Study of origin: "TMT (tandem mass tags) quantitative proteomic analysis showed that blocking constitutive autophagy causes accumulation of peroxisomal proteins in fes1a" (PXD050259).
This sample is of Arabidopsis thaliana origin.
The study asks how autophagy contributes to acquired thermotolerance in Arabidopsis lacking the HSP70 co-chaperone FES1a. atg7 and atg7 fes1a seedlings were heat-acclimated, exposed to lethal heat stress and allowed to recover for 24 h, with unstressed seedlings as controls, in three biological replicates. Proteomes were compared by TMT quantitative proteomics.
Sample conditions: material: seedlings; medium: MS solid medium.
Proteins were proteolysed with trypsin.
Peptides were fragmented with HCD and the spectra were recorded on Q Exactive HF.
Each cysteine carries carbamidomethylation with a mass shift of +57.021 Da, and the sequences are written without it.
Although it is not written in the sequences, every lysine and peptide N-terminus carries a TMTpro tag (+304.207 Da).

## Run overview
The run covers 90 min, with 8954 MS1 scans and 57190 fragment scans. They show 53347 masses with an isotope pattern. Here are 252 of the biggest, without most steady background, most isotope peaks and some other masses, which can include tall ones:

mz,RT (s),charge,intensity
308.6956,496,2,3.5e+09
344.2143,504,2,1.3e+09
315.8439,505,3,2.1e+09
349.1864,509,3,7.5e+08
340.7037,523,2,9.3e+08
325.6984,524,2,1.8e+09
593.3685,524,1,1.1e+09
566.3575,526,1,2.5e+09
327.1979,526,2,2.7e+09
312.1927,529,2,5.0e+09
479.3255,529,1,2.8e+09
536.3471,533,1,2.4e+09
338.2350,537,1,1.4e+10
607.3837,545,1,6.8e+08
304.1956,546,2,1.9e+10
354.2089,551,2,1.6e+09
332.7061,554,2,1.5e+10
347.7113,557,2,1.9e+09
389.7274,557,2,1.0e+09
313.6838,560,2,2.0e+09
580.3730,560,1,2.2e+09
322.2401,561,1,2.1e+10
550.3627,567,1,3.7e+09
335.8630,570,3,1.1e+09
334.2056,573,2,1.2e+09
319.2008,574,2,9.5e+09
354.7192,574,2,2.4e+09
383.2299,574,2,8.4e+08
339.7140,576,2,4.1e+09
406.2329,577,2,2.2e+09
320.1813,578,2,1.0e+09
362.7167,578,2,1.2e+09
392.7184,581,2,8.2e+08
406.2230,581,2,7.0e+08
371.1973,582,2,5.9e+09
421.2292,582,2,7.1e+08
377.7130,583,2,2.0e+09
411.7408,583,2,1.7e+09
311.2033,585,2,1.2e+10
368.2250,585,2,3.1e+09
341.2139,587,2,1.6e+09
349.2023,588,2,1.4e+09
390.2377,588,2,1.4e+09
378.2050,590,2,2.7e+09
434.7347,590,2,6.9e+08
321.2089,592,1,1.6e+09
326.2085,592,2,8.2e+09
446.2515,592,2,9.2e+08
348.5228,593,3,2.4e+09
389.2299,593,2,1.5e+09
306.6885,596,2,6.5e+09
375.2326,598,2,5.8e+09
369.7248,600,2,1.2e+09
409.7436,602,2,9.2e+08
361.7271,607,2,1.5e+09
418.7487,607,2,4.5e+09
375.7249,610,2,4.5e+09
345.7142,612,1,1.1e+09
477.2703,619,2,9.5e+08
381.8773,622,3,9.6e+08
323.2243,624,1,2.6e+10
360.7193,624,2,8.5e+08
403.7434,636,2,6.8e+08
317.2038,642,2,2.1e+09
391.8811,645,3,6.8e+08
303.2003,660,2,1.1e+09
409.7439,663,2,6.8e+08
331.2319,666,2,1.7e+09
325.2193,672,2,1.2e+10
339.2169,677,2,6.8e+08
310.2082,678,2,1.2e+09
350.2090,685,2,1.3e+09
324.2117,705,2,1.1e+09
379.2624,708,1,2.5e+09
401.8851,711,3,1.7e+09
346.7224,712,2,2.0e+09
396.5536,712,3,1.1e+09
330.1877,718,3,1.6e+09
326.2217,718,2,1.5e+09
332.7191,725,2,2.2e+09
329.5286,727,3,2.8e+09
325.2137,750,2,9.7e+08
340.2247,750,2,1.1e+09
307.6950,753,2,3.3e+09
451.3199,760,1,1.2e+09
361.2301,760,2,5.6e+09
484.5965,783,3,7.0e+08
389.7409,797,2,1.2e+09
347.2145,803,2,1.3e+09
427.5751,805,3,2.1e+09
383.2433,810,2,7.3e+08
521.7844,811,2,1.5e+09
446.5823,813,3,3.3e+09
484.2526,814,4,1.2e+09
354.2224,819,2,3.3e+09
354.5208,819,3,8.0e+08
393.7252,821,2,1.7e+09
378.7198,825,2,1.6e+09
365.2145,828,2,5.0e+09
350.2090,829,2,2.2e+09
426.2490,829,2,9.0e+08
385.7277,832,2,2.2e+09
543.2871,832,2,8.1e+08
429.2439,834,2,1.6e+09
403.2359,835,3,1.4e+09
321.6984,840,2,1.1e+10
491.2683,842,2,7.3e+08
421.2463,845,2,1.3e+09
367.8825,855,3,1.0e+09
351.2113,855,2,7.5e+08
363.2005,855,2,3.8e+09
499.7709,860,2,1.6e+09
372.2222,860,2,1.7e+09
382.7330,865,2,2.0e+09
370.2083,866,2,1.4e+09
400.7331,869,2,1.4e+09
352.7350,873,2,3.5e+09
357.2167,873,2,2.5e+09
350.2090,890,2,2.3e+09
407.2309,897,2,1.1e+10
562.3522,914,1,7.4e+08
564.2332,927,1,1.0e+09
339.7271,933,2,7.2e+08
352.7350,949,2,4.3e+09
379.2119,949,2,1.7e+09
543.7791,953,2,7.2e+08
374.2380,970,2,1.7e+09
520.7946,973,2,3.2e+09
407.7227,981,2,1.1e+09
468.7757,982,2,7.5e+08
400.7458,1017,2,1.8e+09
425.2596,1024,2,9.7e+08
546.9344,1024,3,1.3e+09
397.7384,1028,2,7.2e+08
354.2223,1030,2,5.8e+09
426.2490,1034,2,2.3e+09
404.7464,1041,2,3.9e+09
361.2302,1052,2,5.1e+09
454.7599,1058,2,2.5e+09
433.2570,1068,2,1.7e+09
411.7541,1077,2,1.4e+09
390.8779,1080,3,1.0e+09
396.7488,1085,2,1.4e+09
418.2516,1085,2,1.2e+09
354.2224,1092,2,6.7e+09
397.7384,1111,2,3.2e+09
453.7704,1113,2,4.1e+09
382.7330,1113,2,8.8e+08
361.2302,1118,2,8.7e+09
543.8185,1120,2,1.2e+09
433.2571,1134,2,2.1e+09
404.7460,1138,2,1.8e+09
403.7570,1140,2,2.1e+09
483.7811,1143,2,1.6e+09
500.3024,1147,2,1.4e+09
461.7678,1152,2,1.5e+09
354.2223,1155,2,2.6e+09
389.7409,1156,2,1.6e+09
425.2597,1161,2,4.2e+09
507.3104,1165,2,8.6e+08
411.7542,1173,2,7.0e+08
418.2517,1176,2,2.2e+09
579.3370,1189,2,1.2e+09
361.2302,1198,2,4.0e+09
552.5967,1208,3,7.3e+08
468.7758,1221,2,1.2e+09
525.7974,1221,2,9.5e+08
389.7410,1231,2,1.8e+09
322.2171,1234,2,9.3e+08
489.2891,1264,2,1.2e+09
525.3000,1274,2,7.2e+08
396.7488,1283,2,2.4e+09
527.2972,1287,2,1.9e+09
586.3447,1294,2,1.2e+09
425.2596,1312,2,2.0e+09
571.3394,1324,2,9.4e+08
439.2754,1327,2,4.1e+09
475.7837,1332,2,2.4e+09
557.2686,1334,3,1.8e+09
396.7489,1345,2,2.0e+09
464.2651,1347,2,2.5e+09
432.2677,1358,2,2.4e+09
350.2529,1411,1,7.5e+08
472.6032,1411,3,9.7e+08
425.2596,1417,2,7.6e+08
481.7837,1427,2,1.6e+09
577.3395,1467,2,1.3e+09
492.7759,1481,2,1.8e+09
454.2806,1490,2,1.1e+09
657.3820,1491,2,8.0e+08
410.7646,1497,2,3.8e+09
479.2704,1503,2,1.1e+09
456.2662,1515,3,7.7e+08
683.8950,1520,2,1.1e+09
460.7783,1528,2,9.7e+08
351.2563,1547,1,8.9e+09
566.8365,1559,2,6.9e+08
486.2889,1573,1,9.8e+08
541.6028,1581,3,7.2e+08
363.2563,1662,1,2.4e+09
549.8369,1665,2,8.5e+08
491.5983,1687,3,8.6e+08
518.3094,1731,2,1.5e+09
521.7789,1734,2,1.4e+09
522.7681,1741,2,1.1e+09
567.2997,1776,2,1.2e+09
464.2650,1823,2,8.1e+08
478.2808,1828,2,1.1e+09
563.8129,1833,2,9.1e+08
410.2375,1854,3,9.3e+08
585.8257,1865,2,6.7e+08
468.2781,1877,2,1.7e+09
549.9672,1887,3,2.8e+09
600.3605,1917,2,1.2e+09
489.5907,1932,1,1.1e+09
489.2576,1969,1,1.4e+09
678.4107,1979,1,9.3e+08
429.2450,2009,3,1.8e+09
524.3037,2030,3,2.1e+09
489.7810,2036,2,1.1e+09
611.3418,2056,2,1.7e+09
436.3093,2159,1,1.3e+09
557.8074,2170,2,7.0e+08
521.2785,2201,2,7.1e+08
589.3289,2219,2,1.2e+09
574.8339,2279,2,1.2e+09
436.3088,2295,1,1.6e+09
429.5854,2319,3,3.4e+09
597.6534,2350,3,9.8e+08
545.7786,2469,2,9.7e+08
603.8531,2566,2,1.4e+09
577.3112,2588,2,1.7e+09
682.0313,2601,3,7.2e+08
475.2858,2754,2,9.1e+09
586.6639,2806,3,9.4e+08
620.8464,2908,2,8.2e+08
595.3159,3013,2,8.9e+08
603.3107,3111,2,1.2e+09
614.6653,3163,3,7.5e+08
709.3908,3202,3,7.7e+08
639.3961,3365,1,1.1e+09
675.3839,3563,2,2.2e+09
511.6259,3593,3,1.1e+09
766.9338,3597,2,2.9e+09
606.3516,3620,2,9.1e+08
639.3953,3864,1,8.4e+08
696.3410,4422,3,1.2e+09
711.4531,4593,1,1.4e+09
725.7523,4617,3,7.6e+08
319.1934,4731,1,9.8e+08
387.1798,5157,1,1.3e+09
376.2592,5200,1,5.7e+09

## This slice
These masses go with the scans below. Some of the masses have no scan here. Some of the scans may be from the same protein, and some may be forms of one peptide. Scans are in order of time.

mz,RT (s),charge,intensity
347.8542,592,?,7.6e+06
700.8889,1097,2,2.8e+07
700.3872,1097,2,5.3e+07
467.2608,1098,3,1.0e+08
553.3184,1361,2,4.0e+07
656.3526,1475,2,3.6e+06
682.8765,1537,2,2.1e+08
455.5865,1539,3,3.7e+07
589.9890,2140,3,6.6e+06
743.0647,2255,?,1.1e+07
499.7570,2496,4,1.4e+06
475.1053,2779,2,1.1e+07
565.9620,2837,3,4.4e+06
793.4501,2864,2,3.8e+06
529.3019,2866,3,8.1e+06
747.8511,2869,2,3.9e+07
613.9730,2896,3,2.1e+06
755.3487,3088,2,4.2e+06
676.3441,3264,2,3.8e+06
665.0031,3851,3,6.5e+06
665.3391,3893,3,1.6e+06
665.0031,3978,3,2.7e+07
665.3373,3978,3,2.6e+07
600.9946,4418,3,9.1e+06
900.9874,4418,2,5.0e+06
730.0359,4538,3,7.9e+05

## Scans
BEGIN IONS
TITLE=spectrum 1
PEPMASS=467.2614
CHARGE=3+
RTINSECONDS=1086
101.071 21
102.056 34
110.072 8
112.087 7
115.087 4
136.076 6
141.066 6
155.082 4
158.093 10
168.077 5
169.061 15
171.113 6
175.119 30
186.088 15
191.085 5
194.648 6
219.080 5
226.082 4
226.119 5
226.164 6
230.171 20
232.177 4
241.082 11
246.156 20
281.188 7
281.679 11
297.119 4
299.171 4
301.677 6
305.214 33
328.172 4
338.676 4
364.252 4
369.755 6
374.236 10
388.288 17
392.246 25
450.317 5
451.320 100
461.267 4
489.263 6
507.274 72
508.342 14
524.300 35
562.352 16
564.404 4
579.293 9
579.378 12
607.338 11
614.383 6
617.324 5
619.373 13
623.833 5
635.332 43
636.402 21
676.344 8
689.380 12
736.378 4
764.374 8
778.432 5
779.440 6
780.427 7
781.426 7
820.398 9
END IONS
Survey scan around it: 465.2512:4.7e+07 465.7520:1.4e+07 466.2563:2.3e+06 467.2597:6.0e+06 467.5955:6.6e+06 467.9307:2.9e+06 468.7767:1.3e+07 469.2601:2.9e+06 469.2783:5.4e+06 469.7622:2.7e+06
Interpreted peaks: y1 451.320, y1^2+ 226.164, y2 579.378, y3 636.402, b1 392.246, b2 507.274, b3 635.332, b4 764.374, y2-NH3 562.352, y2-NH3^2+ 281.679, y3-NH3 619.373, b2-H2O 489.263, b3-H2O 617.324, a1 364.252, a3 607.338, a4 736.378, GQ-CO internal 158.093, GQ internal 186.088, Q immonium 101.071, E immonium 102.056, whole tag 305.214
Sequence: SDQEGQK
Conf.: strong
Competing matches: -

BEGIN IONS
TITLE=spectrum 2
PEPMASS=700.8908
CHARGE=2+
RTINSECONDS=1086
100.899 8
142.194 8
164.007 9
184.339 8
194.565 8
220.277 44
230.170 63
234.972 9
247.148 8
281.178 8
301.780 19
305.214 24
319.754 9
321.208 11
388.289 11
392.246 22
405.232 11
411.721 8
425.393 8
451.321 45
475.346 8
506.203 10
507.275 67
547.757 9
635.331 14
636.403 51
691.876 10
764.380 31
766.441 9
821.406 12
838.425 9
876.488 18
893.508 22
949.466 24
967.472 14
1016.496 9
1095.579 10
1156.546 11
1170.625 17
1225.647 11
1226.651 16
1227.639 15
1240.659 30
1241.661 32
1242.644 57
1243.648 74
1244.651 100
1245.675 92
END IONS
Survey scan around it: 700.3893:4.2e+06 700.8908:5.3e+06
Interpreted peaks: y1 451.321, y3 636.403, y5 893.508, b1 392.246, b2 507.275, b3 635.331, b4 764.380, b5 821.406, b6 949.466, y5-NH3 876.488, prec-NH3^2+ 691.876, whole tag 305.214
Sequence: SDQEGQK as its M+1 isotope
Conf.: very strong
Competing matches: -

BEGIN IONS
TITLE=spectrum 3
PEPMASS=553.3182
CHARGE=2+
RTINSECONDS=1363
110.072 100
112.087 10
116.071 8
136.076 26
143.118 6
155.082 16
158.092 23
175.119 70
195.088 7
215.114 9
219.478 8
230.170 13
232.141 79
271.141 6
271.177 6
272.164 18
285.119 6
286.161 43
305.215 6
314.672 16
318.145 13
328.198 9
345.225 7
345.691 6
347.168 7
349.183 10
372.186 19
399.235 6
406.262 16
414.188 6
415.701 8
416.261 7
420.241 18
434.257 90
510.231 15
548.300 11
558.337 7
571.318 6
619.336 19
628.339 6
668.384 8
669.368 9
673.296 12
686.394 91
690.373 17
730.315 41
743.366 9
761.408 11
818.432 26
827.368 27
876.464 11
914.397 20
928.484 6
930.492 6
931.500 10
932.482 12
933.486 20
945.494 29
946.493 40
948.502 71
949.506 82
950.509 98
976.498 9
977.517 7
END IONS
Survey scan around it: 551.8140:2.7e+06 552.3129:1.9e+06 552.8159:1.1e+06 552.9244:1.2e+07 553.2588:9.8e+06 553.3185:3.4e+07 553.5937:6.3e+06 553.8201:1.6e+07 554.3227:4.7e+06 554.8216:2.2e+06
Interpreted peaks: y1 175.119, y3 345.225, y4 416.261, y6 558.337, y7 686.394, b1 420.241, b2 548.300, b3 619.336, b4 690.373, b5 761.408, b6 818.432, y1-NH3 158.092, y2-NH3 271.177, y3-NH3 328.198, y4-NH3 399.235, y7-NH3 669.368, QAA internal 271.141, R-NH3 immonium 112.087, whole tag 305.215
Sequence: DQAAAGIR
Conf.: very strong
Competing matches: -
Likely interfering peptide: EHGNSPGYYDGR (3+, m/z 552.60): y2 232.141, y3 347.168, y4 510.231, b2 571.318, b3 628.339, y5 673.296, y6 730.315, y7 827.368, y8 914.397

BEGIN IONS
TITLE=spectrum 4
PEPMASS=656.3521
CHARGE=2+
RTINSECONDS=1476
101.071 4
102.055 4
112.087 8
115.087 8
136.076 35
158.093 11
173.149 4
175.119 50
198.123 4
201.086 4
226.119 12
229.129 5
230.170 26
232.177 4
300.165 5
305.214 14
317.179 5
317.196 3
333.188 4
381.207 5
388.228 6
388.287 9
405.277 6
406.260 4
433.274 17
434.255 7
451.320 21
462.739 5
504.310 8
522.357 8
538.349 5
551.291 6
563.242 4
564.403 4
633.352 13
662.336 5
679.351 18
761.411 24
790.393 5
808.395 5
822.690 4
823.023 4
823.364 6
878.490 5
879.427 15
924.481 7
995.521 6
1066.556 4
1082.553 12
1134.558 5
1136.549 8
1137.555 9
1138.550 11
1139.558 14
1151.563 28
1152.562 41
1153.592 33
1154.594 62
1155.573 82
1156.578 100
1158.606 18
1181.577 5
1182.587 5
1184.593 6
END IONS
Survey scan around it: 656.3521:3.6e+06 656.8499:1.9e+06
Interpreted peaks: y1 175.119, y3 317.196, y4 388.228, y5 551.291, y6 679.351, y7 808.395, y8 879.427, b1 433.274, b2 504.310, b3 633.352, b4 761.411, b5 924.481, b6 995.521, b7 1066.556, y1-NH3 158.093, y2-NH3 229.129, y3-NH3 300.165, y6-NH3 662.336, y7-H2O 790.393, a1 405.277, Q immonium 101.071, E immonium 102.055, R-NH3 immonium 112.087, Y immonium 136.076, whole tag 305.214
Sequence: QAEQYAAAR
Conf.: very strong
Competing matches: -

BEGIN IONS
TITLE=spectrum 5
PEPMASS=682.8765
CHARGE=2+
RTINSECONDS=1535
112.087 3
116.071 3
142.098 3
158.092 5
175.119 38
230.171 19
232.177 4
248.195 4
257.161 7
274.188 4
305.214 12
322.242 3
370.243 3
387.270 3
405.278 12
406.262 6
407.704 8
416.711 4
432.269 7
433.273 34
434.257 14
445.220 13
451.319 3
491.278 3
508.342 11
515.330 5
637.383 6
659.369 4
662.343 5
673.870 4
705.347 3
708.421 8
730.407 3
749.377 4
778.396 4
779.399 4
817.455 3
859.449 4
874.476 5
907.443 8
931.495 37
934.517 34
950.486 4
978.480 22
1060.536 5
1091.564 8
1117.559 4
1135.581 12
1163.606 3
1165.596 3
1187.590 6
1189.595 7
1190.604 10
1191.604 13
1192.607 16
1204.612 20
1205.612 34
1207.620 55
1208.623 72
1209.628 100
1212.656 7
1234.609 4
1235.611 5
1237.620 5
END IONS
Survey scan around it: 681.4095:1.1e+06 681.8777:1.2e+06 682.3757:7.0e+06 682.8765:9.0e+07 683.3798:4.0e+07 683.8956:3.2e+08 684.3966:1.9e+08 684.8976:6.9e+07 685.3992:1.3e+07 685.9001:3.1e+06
Interpreted peaks: y1 175.119, y2 274.188, y3 387.270, y5 515.330, y9 817.455, y10 874.476, y11 931.495, b1 434.257, b2 491.278, b5 662.343, b6 749.377, b8 907.443, b9 978.480, b10 1091.564, y1-NH3 158.092, y2-NH3 257.161, y3-NH3 370.243, a1 406.262, a9 950.486, prec-H2O^2+ 673.870, R-NH3 immonium 112.087, whole tag 305.214
Sequence: EGGGGSTGAIVR
Conf.: very strong
Competing matches: -

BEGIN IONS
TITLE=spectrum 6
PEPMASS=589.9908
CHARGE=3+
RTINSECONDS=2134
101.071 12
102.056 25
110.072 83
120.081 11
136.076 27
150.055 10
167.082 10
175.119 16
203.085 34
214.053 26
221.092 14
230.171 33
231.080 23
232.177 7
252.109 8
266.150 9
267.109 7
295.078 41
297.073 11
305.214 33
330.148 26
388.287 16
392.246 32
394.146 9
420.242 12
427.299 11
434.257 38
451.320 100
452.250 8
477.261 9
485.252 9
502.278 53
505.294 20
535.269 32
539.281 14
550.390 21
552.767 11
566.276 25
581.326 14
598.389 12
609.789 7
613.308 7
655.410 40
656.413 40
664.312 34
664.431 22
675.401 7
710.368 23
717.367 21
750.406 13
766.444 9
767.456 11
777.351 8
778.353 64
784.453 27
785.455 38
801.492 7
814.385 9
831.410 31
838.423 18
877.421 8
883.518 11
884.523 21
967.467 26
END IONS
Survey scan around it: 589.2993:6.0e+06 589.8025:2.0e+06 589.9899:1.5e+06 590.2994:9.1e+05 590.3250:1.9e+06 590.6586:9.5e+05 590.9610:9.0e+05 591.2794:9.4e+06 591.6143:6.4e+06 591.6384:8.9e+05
Interpreted peaks: y1 451.320, y2 550.390, y3 664.431, y4 801.492, b1 434.257, b2 581.326, b3 710.368, b4 838.423, b5 967.467, b6^2+ 552.767, b7^2+ 609.789, Q immonium 101.071, E immonium 102.056, H immonium 110.072, F immonium 120.081, whole tag 305.214
Sequence: EFEQEHNVK
Conf.: very strong
Competing matches: -

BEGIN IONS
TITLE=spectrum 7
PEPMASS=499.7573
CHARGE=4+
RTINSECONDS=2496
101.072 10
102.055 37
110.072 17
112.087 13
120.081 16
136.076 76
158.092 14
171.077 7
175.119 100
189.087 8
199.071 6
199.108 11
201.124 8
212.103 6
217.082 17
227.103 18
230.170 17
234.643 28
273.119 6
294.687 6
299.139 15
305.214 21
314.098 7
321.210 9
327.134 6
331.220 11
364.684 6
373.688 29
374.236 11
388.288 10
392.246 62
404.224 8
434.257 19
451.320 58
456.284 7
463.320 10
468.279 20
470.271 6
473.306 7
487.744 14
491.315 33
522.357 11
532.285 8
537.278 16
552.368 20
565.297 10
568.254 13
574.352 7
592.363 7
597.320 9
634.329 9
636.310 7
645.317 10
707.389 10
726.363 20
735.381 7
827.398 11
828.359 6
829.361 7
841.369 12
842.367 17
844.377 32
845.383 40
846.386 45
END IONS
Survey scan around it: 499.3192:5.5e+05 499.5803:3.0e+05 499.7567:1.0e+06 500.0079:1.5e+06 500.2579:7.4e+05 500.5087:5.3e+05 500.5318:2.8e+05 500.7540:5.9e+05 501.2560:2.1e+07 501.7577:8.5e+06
Interpreted peaks: y1 175.119, y2 331.220, y3 468.279, y3^2+ 234.643, y5^2+ 373.688, y7^2+ 487.744, y8^2+ 537.278, y10^2+ 645.317, b1 392.246, b2 491.315, b3 592.363, b4 707.389, y1-NH3 158.092, y4-H2O 565.297, y5-H2O^2+ 364.684, y6-NH3 844.377, y10-H2O^2+ 636.310, b2-H2O 473.306, b3-H2O 574.352, a2 463.320, TD-CO internal 189.087, TD-H2O internal 199.071, VT internal 201.124, TD internal 217.082, E immonium 102.055, H immonium 110.072, R-NH3 immonium 112.087, Y immonium 136.076, whole tag 305.214
Sequence: SVTDSEVLDYDHRR
Conf.: very strong
Competing matches: -

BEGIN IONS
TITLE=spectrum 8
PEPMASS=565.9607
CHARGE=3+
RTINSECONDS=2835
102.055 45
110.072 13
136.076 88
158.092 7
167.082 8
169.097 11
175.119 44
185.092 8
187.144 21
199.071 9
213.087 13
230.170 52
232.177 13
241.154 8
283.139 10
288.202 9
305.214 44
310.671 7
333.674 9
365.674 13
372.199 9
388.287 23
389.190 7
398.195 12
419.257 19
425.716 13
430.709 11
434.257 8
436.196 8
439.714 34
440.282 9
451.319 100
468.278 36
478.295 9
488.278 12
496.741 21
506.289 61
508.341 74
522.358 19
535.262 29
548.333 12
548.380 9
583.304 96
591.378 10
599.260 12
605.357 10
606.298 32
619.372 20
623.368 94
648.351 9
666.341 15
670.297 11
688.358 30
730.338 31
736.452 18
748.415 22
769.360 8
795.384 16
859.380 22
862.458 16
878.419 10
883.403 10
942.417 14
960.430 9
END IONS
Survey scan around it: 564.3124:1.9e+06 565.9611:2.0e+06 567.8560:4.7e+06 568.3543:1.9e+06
Interpreted peaks: y1 451.319, y2 508.341, y3 623.368, y4 736.452, y5^2+ 419.257, b1 468.278, b2 583.304, b3 730.338, b4 859.380, b5 960.430, y3-H2O 605.357, y8-NH3^2+ 606.298, b3-CH4SO 666.341, b4-CH4SO 795.384, b5-H2O 942.417, a1 440.282, E immonium 102.055, Y immonium 136.076, whole tag 305.214
Sequence: YDM(ox)ETIDGK
Conf.: strong
Competing matches: -

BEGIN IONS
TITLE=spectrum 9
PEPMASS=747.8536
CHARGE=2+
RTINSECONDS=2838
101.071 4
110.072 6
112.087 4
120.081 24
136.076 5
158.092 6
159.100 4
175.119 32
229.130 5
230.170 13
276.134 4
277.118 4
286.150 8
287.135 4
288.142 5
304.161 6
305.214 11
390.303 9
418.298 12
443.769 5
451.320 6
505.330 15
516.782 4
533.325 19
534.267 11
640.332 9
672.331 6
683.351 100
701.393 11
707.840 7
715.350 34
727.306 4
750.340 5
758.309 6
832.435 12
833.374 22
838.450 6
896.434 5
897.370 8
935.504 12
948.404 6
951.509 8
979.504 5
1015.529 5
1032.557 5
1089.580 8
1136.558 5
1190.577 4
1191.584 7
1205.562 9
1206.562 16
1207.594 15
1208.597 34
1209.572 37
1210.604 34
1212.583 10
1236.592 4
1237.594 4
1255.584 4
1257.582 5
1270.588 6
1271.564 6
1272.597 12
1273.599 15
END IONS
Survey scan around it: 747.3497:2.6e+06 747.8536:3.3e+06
Interpreted peaks: y1 175.119, y2 304.161, y5 727.306, b1 418.298, b2 533.325, b5 896.434, y1-NH3 158.092, y2-H2O 286.150, y2-NH3 287.135, y7-CH4SO 897.370, b5-CH4SO 832.435, b8-CH4SO 1255.584, a1 390.303, a2 505.330, prec-CH4SO^2+ 715.350, R-NH3 immonium 112.087, Y immonium 136.076, whole tag 305.214
Sequence: LDM(ox)SEYMER as its M+1 isotope
Conf.: very strong
Competing matches: -

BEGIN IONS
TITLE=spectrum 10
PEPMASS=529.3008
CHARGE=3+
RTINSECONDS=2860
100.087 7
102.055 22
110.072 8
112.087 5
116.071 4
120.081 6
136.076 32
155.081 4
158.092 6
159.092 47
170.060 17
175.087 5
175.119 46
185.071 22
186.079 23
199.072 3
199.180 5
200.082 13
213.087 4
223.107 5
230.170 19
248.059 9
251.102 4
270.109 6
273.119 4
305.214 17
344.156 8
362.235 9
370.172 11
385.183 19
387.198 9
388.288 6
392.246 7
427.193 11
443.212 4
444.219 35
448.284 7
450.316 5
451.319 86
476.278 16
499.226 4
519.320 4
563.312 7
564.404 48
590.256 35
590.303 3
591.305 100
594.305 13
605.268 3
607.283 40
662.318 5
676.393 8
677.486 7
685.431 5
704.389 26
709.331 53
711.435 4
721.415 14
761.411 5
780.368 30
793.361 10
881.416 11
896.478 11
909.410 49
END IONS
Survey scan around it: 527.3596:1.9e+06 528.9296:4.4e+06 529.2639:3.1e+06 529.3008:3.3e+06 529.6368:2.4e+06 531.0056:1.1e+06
Interpreted peaks: y1 451.319, y2 564.404, y3 677.486, b1 392.246, b3 594.305, b4 709.331, b5 780.368, b6 909.410, a6 881.416, E immonium 102.055, whole tag 305.214
Sequence: SSDDAEIIK
Conf.: very strong
Competing matches: -

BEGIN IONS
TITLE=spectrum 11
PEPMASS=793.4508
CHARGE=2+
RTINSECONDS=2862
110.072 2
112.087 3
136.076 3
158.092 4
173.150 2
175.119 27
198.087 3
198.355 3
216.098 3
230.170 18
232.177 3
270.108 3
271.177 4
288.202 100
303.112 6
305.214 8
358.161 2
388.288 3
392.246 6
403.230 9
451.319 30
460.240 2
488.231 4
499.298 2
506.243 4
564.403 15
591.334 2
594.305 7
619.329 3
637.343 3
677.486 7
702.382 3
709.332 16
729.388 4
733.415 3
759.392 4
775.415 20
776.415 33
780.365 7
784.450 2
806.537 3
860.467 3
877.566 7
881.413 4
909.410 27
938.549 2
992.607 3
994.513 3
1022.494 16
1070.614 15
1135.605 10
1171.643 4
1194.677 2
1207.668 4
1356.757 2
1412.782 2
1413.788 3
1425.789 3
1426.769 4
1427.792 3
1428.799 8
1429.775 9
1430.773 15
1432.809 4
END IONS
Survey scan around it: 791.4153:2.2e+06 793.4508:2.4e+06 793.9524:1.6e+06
The same neutral mass as scan 10, at another charge and at about the same time. Recurring here: scan 10's b1, b3, b4, b5, b6, y1, y2 and y3.
Interpreted peaks: y1 451.319, y2 564.403, y3 677.486, y4 806.537, y5 877.566, b1 392.246, b3 594.305, b4 709.332, b5 780.365, b6 909.410, b7 1022.494, a6 881.413, prec-H2O^2+ 784.450, whole tag 305.214
Sequence: SSDDAEIIK
Conf.: very strong
Competing matches: -

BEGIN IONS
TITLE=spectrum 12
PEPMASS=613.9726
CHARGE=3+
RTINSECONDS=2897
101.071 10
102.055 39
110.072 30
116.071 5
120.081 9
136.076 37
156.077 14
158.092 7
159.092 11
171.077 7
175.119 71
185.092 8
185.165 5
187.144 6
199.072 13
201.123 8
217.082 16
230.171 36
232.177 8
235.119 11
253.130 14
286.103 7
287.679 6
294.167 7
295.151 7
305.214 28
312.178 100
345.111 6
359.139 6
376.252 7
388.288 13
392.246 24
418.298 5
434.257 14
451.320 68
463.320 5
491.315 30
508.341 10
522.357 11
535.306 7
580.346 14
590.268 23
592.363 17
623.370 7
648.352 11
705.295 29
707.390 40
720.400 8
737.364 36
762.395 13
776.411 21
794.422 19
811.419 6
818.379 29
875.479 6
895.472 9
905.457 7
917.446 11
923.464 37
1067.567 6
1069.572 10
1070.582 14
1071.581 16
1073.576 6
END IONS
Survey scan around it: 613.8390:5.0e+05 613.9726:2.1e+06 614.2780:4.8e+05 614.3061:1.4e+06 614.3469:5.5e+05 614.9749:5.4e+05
Against scan 7, this peptide measures about 156.10 Da lighter. Recurring here: scan 7's b1, b2, b3, b4 and y1. Shifted by that mass: scan 7's y3 to 312.178 (y2 here).
Interpreted peaks: y1 175.119, y2 312.178, y4 590.268, y5 705.295, y6 818.379, y7 917.446, b1 392.246, b2 491.315, b3 592.363, b4 707.390, b5 794.422, b6 923.464, y1-NH3 158.092, y2-H2O 294.167, y2-NH3 295.151, b5-H2O 776.411, b6-H2O 905.457, a2 463.320, a6 895.472, TD-H2O internal 199.072, VT internal 201.123, TD internal 217.082, E immonium 102.055, H immonium 110.072, Y immonium 136.076, whole tag 305.214
Sequence: SVTDSEVLDYDHR
Conf.: very strong
Competing matches: -

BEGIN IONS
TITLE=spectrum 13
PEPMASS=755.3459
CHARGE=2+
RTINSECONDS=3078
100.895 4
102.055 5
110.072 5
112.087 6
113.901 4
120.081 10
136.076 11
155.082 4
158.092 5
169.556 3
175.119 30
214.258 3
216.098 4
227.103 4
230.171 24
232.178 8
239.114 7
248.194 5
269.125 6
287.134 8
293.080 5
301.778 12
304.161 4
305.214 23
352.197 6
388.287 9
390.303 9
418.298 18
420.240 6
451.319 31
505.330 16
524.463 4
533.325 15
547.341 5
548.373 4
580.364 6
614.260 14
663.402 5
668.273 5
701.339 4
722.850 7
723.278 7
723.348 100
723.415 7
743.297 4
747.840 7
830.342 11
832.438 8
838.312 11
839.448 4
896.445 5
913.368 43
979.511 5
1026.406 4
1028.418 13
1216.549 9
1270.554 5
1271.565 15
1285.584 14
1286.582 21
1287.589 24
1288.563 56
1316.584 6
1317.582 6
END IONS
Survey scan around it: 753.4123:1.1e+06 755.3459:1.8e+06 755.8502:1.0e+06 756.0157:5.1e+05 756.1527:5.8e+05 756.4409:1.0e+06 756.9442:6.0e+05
Interpreted peaks: y1 175.119, y2 304.161, y4 614.260, y5 743.297, y6 830.342, b1 418.298, b2 533.325, y1-NH3 158.092, y2-NH3 287.134, y7-CH4SO 913.368, b5-CH4SO 832.438, a1 390.303, a2 505.330, prec-CH4SO^2+ 723.348, E immonium 102.055, R-NH3 immonium 112.087, Y immonium 136.076, whole tag 305.214
Sequence: LDM(ox)SEYM(ox)ER
Conf.: very strong
Competing matches: -

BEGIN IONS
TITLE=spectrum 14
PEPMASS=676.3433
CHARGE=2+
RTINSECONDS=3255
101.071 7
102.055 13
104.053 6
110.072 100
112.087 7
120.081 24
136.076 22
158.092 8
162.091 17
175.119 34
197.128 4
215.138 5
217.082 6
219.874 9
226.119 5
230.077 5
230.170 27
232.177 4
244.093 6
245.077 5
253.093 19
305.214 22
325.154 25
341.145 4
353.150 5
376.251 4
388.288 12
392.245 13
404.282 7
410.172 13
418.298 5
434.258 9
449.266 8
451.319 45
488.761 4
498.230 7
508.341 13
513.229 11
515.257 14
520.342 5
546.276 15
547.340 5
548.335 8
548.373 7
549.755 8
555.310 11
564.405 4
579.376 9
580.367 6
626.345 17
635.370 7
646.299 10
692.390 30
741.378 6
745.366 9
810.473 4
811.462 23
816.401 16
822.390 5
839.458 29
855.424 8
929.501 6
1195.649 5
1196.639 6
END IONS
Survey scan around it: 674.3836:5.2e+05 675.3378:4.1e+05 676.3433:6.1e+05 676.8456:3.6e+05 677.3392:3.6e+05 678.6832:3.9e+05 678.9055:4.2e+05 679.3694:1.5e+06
Interpreted peaks: y4 513.229, b2 449.266, b3 548.335, b4 635.370, b5 692.390, b6 839.458, b7^2+ 488.761, b8^2+ 546.276, a3 520.342, a6 811.462, E immonium 102.055, H immonium 110.072, F immonium 120.081, whole tag 305.214
Sequence: GSVSGFHDEL
Conf.: very strong
Competing matches: -

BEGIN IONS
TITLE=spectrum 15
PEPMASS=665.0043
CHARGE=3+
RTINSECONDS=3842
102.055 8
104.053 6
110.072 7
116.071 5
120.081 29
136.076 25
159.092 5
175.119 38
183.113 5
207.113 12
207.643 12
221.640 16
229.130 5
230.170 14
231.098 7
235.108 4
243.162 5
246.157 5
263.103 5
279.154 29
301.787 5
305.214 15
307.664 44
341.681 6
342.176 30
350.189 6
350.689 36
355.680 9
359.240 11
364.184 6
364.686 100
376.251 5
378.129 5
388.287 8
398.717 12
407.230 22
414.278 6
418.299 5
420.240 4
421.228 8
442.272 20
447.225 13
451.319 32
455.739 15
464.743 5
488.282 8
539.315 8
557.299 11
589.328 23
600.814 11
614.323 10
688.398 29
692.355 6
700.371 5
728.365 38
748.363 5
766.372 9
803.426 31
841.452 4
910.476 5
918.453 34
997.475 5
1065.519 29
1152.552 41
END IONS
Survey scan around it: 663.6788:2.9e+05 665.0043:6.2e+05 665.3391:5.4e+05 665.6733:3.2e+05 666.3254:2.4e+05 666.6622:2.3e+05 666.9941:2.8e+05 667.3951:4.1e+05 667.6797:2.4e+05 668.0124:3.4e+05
Interpreted peaks: y1 175.119, y2 246.157, y3 359.240, y4 488.282, y5 589.328, y6 688.398, y7 803.426, y8 918.453, y9 1065.519, y10 1152.552, b1 442.272, b1^2+ 221.640, b2 557.299, b2^2+ 279.154, b3 614.323, b3^2+ 307.664, b4 728.365, b4^2+ 364.686, b5 841.452, b5^2+ 421.228, b6^2+ 464.743, y2-NH3 229.130, b4-H2O^2+ 355.680, b6-H2O 910.476, b6-H2O^2+ 455.739, a1 414.278, a4 700.371, SF-CO internal 207.113, TE internal 231.098, SF internal 235.108, FD internal 263.103, FDD internal 378.129, E immonium 102.055, H immonium 110.072, F immonium 120.081, whole tag 305.214
Sequence: HN(deam)GNISFDDVTEIAR
Conf.: very strong
Competing matches: -

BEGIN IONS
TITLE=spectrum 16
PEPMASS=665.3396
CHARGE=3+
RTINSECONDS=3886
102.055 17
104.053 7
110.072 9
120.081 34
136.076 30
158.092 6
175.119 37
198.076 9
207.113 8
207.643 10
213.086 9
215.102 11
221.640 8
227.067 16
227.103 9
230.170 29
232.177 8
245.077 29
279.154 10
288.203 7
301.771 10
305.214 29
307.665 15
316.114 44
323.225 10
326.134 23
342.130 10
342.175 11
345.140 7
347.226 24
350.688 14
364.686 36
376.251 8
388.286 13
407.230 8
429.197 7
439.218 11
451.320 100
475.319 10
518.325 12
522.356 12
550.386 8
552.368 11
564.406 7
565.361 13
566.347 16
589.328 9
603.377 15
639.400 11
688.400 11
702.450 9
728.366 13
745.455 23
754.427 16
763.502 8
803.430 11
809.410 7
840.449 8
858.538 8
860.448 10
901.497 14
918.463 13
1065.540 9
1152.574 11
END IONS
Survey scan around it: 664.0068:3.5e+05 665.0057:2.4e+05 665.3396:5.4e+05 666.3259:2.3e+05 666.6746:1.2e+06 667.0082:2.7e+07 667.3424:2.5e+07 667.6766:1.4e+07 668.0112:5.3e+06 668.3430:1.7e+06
Interpreted peaks: y1 175.119, y5 589.328, y6 688.400, y7 803.430, b1^2+ 221.640, b2^2+ 279.154, b3^2+ 307.665, b4 728.366, b4^2+ 364.686, y1-NH3 158.092, E immonium 102.055, H immonium 110.072, F immonium 120.081, whole tag 305.214
Sequence: HN(deam)GNISFDDVTEIAR as its M+1 isotope
Conf.: strong
Competing matches: -

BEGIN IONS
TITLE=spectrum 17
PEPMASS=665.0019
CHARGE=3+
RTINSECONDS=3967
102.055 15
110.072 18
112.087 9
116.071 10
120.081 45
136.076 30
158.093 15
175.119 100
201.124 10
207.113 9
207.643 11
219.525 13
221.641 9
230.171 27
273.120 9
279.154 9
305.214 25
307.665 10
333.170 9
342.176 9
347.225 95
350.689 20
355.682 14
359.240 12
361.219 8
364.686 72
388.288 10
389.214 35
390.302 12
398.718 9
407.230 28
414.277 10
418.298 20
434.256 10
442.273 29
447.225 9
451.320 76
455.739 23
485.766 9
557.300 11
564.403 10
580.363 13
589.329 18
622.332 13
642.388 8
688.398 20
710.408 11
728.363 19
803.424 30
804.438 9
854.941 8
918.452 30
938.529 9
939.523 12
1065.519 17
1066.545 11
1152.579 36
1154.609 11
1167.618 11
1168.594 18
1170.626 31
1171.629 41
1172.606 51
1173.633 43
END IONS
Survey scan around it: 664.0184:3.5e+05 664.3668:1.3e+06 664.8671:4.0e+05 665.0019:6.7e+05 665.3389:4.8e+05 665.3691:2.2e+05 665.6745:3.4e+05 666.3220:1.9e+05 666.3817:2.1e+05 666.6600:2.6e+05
Same precursor as scan 15, but 2 min later. The peaks in common include scan 15's b4^2+, y1, y3, y5, y6, y7, y8 and y9.
Interpreted peaks: y1 175.119, y3 359.240, y5 589.329, y6 688.398, y7 803.424, y8 918.452, y9 1065.519, b1 442.273, b1^2+ 221.641, b2 557.300, b2^2+ 279.154, b3^2+ 307.665, b4 728.363, b4^2+ 364.686, y1-NH3 158.093, b4-H2O^2+ 355.682, b6-H2O^2+ 455.739, a1 414.277, E immonium 102.055, H immonium 110.072, R-NH3 immonium 112.087, F immonium 120.081, whole tag 305.214
Sequence: HN(deam)GNISFDDVTEIAR
Conf.: very strong
Competing matches: -

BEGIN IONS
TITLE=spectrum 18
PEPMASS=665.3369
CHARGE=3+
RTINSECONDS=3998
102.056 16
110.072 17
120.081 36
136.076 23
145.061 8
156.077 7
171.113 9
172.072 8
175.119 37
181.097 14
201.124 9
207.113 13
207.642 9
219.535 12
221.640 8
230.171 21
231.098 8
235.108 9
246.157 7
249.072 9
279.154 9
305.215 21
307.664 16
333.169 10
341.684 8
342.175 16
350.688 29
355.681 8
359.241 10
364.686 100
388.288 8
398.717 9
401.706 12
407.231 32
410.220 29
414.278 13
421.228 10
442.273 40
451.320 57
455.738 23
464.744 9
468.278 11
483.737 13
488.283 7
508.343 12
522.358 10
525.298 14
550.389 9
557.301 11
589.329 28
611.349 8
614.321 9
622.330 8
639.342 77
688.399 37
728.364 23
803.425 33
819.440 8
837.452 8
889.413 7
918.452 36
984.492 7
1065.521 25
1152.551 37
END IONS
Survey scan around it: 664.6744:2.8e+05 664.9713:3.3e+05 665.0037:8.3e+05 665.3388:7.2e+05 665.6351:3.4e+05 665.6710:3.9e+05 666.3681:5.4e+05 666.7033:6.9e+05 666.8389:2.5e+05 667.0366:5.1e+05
Interpreted peaks: y1 175.119, y2 246.157, y3 359.241, y4 488.283, y5 589.329, y6 688.399, y7 803.425, y8 918.452, y9 1065.521, y10 1152.551, b1 442.273, b1^2+ 221.640, b2 557.301, b2^2+ 279.154, b3 614.321, b3^2+ 307.664, b4 728.364, b4^2+ 364.686, b5^2+ 421.228, b6^2+ 464.744, b4-H2O^2+ 355.681, b6-H2O^2+ 455.738, a1 414.278, GN internal 172.072, IS internal 201.124, SF-CO internal 207.113, TE internal 231.098, SF internal 235.108, E immonium 102.056, H immonium 110.072, F immonium 120.081, whole tag 305.215
Sequence: HN(deam)GNISFDDVTEIAR as its M+1 isotope
Conf.: strong
Competing matches: -

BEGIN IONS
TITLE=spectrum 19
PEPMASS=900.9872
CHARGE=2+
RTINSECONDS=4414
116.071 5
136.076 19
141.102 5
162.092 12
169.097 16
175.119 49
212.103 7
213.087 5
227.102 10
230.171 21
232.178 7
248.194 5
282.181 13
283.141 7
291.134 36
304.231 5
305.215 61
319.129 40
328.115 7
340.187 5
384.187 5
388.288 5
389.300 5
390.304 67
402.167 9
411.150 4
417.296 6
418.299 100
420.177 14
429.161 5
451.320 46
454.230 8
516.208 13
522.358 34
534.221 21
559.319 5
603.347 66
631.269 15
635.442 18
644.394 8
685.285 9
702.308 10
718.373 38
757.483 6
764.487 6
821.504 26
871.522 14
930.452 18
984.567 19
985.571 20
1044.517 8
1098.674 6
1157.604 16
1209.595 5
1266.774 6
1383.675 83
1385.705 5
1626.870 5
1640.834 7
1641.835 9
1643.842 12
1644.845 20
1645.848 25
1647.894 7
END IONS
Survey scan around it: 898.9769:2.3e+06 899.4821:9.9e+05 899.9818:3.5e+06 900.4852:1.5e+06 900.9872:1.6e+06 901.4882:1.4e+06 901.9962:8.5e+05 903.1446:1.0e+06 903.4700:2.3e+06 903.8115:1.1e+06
Interpreted peaks: y1 175.119, y5 603.347, y6 718.373, y8 930.452, y12 1383.675, b1 418.299, b3 644.394, b4 757.483, b5 871.522, b12 1626.870, a1 390.304, PDD internal 328.115, PEL internal 340.187, PDDT internal 429.161, PELN internal 454.230, whole tag 305.215
Sequence: IPELNPDDTLVDR
Conf.: very strong
Competing matches: -

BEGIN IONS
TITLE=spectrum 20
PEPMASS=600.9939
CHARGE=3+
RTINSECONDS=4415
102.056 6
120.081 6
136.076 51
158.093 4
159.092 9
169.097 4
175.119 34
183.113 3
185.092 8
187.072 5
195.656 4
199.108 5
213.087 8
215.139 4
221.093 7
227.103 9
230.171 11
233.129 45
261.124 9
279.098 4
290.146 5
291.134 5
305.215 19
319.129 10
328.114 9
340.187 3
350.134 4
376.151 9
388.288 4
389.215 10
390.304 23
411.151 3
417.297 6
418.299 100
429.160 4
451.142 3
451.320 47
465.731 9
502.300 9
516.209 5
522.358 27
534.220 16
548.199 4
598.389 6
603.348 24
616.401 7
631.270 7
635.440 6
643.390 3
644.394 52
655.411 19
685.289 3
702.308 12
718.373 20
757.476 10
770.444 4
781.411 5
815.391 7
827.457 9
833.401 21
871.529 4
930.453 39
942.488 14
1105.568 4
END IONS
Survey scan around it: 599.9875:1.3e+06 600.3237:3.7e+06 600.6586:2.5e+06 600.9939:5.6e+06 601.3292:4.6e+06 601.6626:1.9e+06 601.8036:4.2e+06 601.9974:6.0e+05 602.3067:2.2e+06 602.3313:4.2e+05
The same neutral mass as scan 19, at another charge and at about the same time. The peaks in common include that scan's b1, b3, b4, b5, y1, y5, y6 and y8.
Interpreted peaks: y1 175.119, y2 290.146, y3 389.215, y4 502.300, y5 603.348, y6 718.373, y7 833.401, y8 930.453, y8^2+ 465.731, b1 418.299, b3 644.394, b4 757.476, b5 871.529, y1-NH3 158.093, y7-H2O 815.391, a1 390.304, a3 616.401, PD-CO internal 185.092, PE-CO internal 199.108, PD internal 213.087, TL internal 215.139, PE internal 227.103, PDD internal 328.114, PEL internal 340.187, PDDT internal 429.160, E immonium 102.056, whole tag 305.215
Sequence: IPELNPDDTLVDR
Conf.: very strong
Competing matches: -

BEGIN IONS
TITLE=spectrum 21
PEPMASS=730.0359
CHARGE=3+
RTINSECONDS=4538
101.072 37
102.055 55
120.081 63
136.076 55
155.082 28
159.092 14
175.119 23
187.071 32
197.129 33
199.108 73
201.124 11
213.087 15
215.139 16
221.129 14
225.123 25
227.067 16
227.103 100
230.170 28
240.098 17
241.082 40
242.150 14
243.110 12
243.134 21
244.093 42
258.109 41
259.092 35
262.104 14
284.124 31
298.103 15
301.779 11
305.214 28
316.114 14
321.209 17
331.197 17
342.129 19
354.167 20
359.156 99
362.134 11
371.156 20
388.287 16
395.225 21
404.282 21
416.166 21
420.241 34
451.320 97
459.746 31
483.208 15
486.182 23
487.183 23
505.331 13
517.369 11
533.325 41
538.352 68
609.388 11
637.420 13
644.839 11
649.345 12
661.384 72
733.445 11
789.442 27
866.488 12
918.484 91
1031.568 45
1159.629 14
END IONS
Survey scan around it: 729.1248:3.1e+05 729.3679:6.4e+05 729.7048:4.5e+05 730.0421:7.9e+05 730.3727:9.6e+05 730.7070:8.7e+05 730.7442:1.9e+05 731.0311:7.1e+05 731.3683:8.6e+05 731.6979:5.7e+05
Interpreted peaks: y2 262.104, y3 359.156, b1 420.241, b2 533.325, b3 661.384, b4 789.442, b5 918.484, b6 1031.568, b7 1159.629, y2-H2O 244.093, y3-NH3 342.129, a2 505.331, EGE-H2O internal 298.103, EGE internal 316.114, Q immonium 101.072, E immonium 102.055, whole tag 305.214
Sequence: DLQQEIQEGEIEIPEN
Conf.: very strong
Competing matches: -

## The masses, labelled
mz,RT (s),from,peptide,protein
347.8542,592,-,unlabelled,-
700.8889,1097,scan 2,SDQEGQK as its M+1 isotope,RPL5
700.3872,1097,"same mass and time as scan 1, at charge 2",SDQEGQK,RPL5
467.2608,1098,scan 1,SDQEGQK,RPL5
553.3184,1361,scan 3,DQAAAGIR,PH1
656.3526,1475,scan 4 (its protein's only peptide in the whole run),QAEQYAAAR,hypothetical protein (A0A178VRY6) (rests on one peptide)
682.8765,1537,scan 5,EGGGGSTGAIVR,RPL5
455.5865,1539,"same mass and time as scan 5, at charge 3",EGGGGSTGAIVR,RPL5
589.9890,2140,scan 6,EFEQEHNVK,Tubulin--tyrosine ligase-like protein 12 SET-like domain-containing protein (A0A5S9WV66)
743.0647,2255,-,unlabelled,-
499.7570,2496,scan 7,SVTDSEVLDYDHRR,PH1
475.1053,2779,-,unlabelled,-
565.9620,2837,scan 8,YDM(ox)ETIDGK,Tubulin--tyrosine ligase-like protein 12 SET-like domain-containing protein (A0A5S9WV66)
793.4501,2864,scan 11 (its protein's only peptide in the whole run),SSDDAEIIK,PDE318 (rests on one peptide)
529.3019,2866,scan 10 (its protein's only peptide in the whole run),SSDDAEIIK,PDE318 (rests on one peptide)
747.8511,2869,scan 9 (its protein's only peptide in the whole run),LDM(ox)SEYMER as its M+1 isotope,CLPD (rests on one peptide)
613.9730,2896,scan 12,SVTDSEVLDYDHR,PH1
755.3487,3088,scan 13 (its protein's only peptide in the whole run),LDM(ox)SEYM(ox)ER,CLPD (rests on one peptide)
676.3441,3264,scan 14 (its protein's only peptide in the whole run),GSVSGFHDEL,ILL1 (rests on one peptide)
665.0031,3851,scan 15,HN(deam)GNISFDDVTEIAR,RPL12B (or a close relative)
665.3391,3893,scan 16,HN(deam)GNISFDDVTEIAR as its M+1 isotope,RPL12B (or a close relative)
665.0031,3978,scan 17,HN(deam)GNISFDDVTEIAR,RPL12B (or a close relative)
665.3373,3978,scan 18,HN(deam)GNISFDDVTEIAR as its M+1 isotope,RPL12B (or a close relative)
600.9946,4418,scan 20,IPELNPDDTLVDR,Tubulin--tyrosine ligase-like protein 12 SET-like domain-containing protein (A0A5S9WV66)
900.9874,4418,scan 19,IPELNPDDTLVDR,Tubulin--tyrosine ligase-like protein 12 SET-like domain-containing protein (A0A5S9WV66)
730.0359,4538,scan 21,DLQQEIQEGEIEIPEN,RPL12B

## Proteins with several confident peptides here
- Scans 1, 2 and 5: 2 peptides of Large ribosomal subunit protein uL5c (RPL5, O04603). These scans cover residues 217-223 and 234-245 of its 262 residues.
- Scans 3, 7 and 12: 3 peptides of Pleckstrin homology domain-containing protein 1 (PH1, Q9ST43). These scans cover residues 60-67 and 132-145 of its 145 residues.
- Scans 6, 8, 19 and 20: 3 peptides of Tubulin--tyrosine ligase-like protein 12 SET-like domain-containing protein (C24_LOCUS6686, A0A5S9WV66). These scans cover residues 371-383, 750-758 and 822-830 of its 857 residues.
- Scans 15, 16, 17, 18 and 21: 2 peptides of Large ribosomal subunit protein uL11y (RPL12B, Q9LFH5). These scans cover residues 101-115 and 151-166 of its 166 residues. 1 of the peptides could also come from a close relative.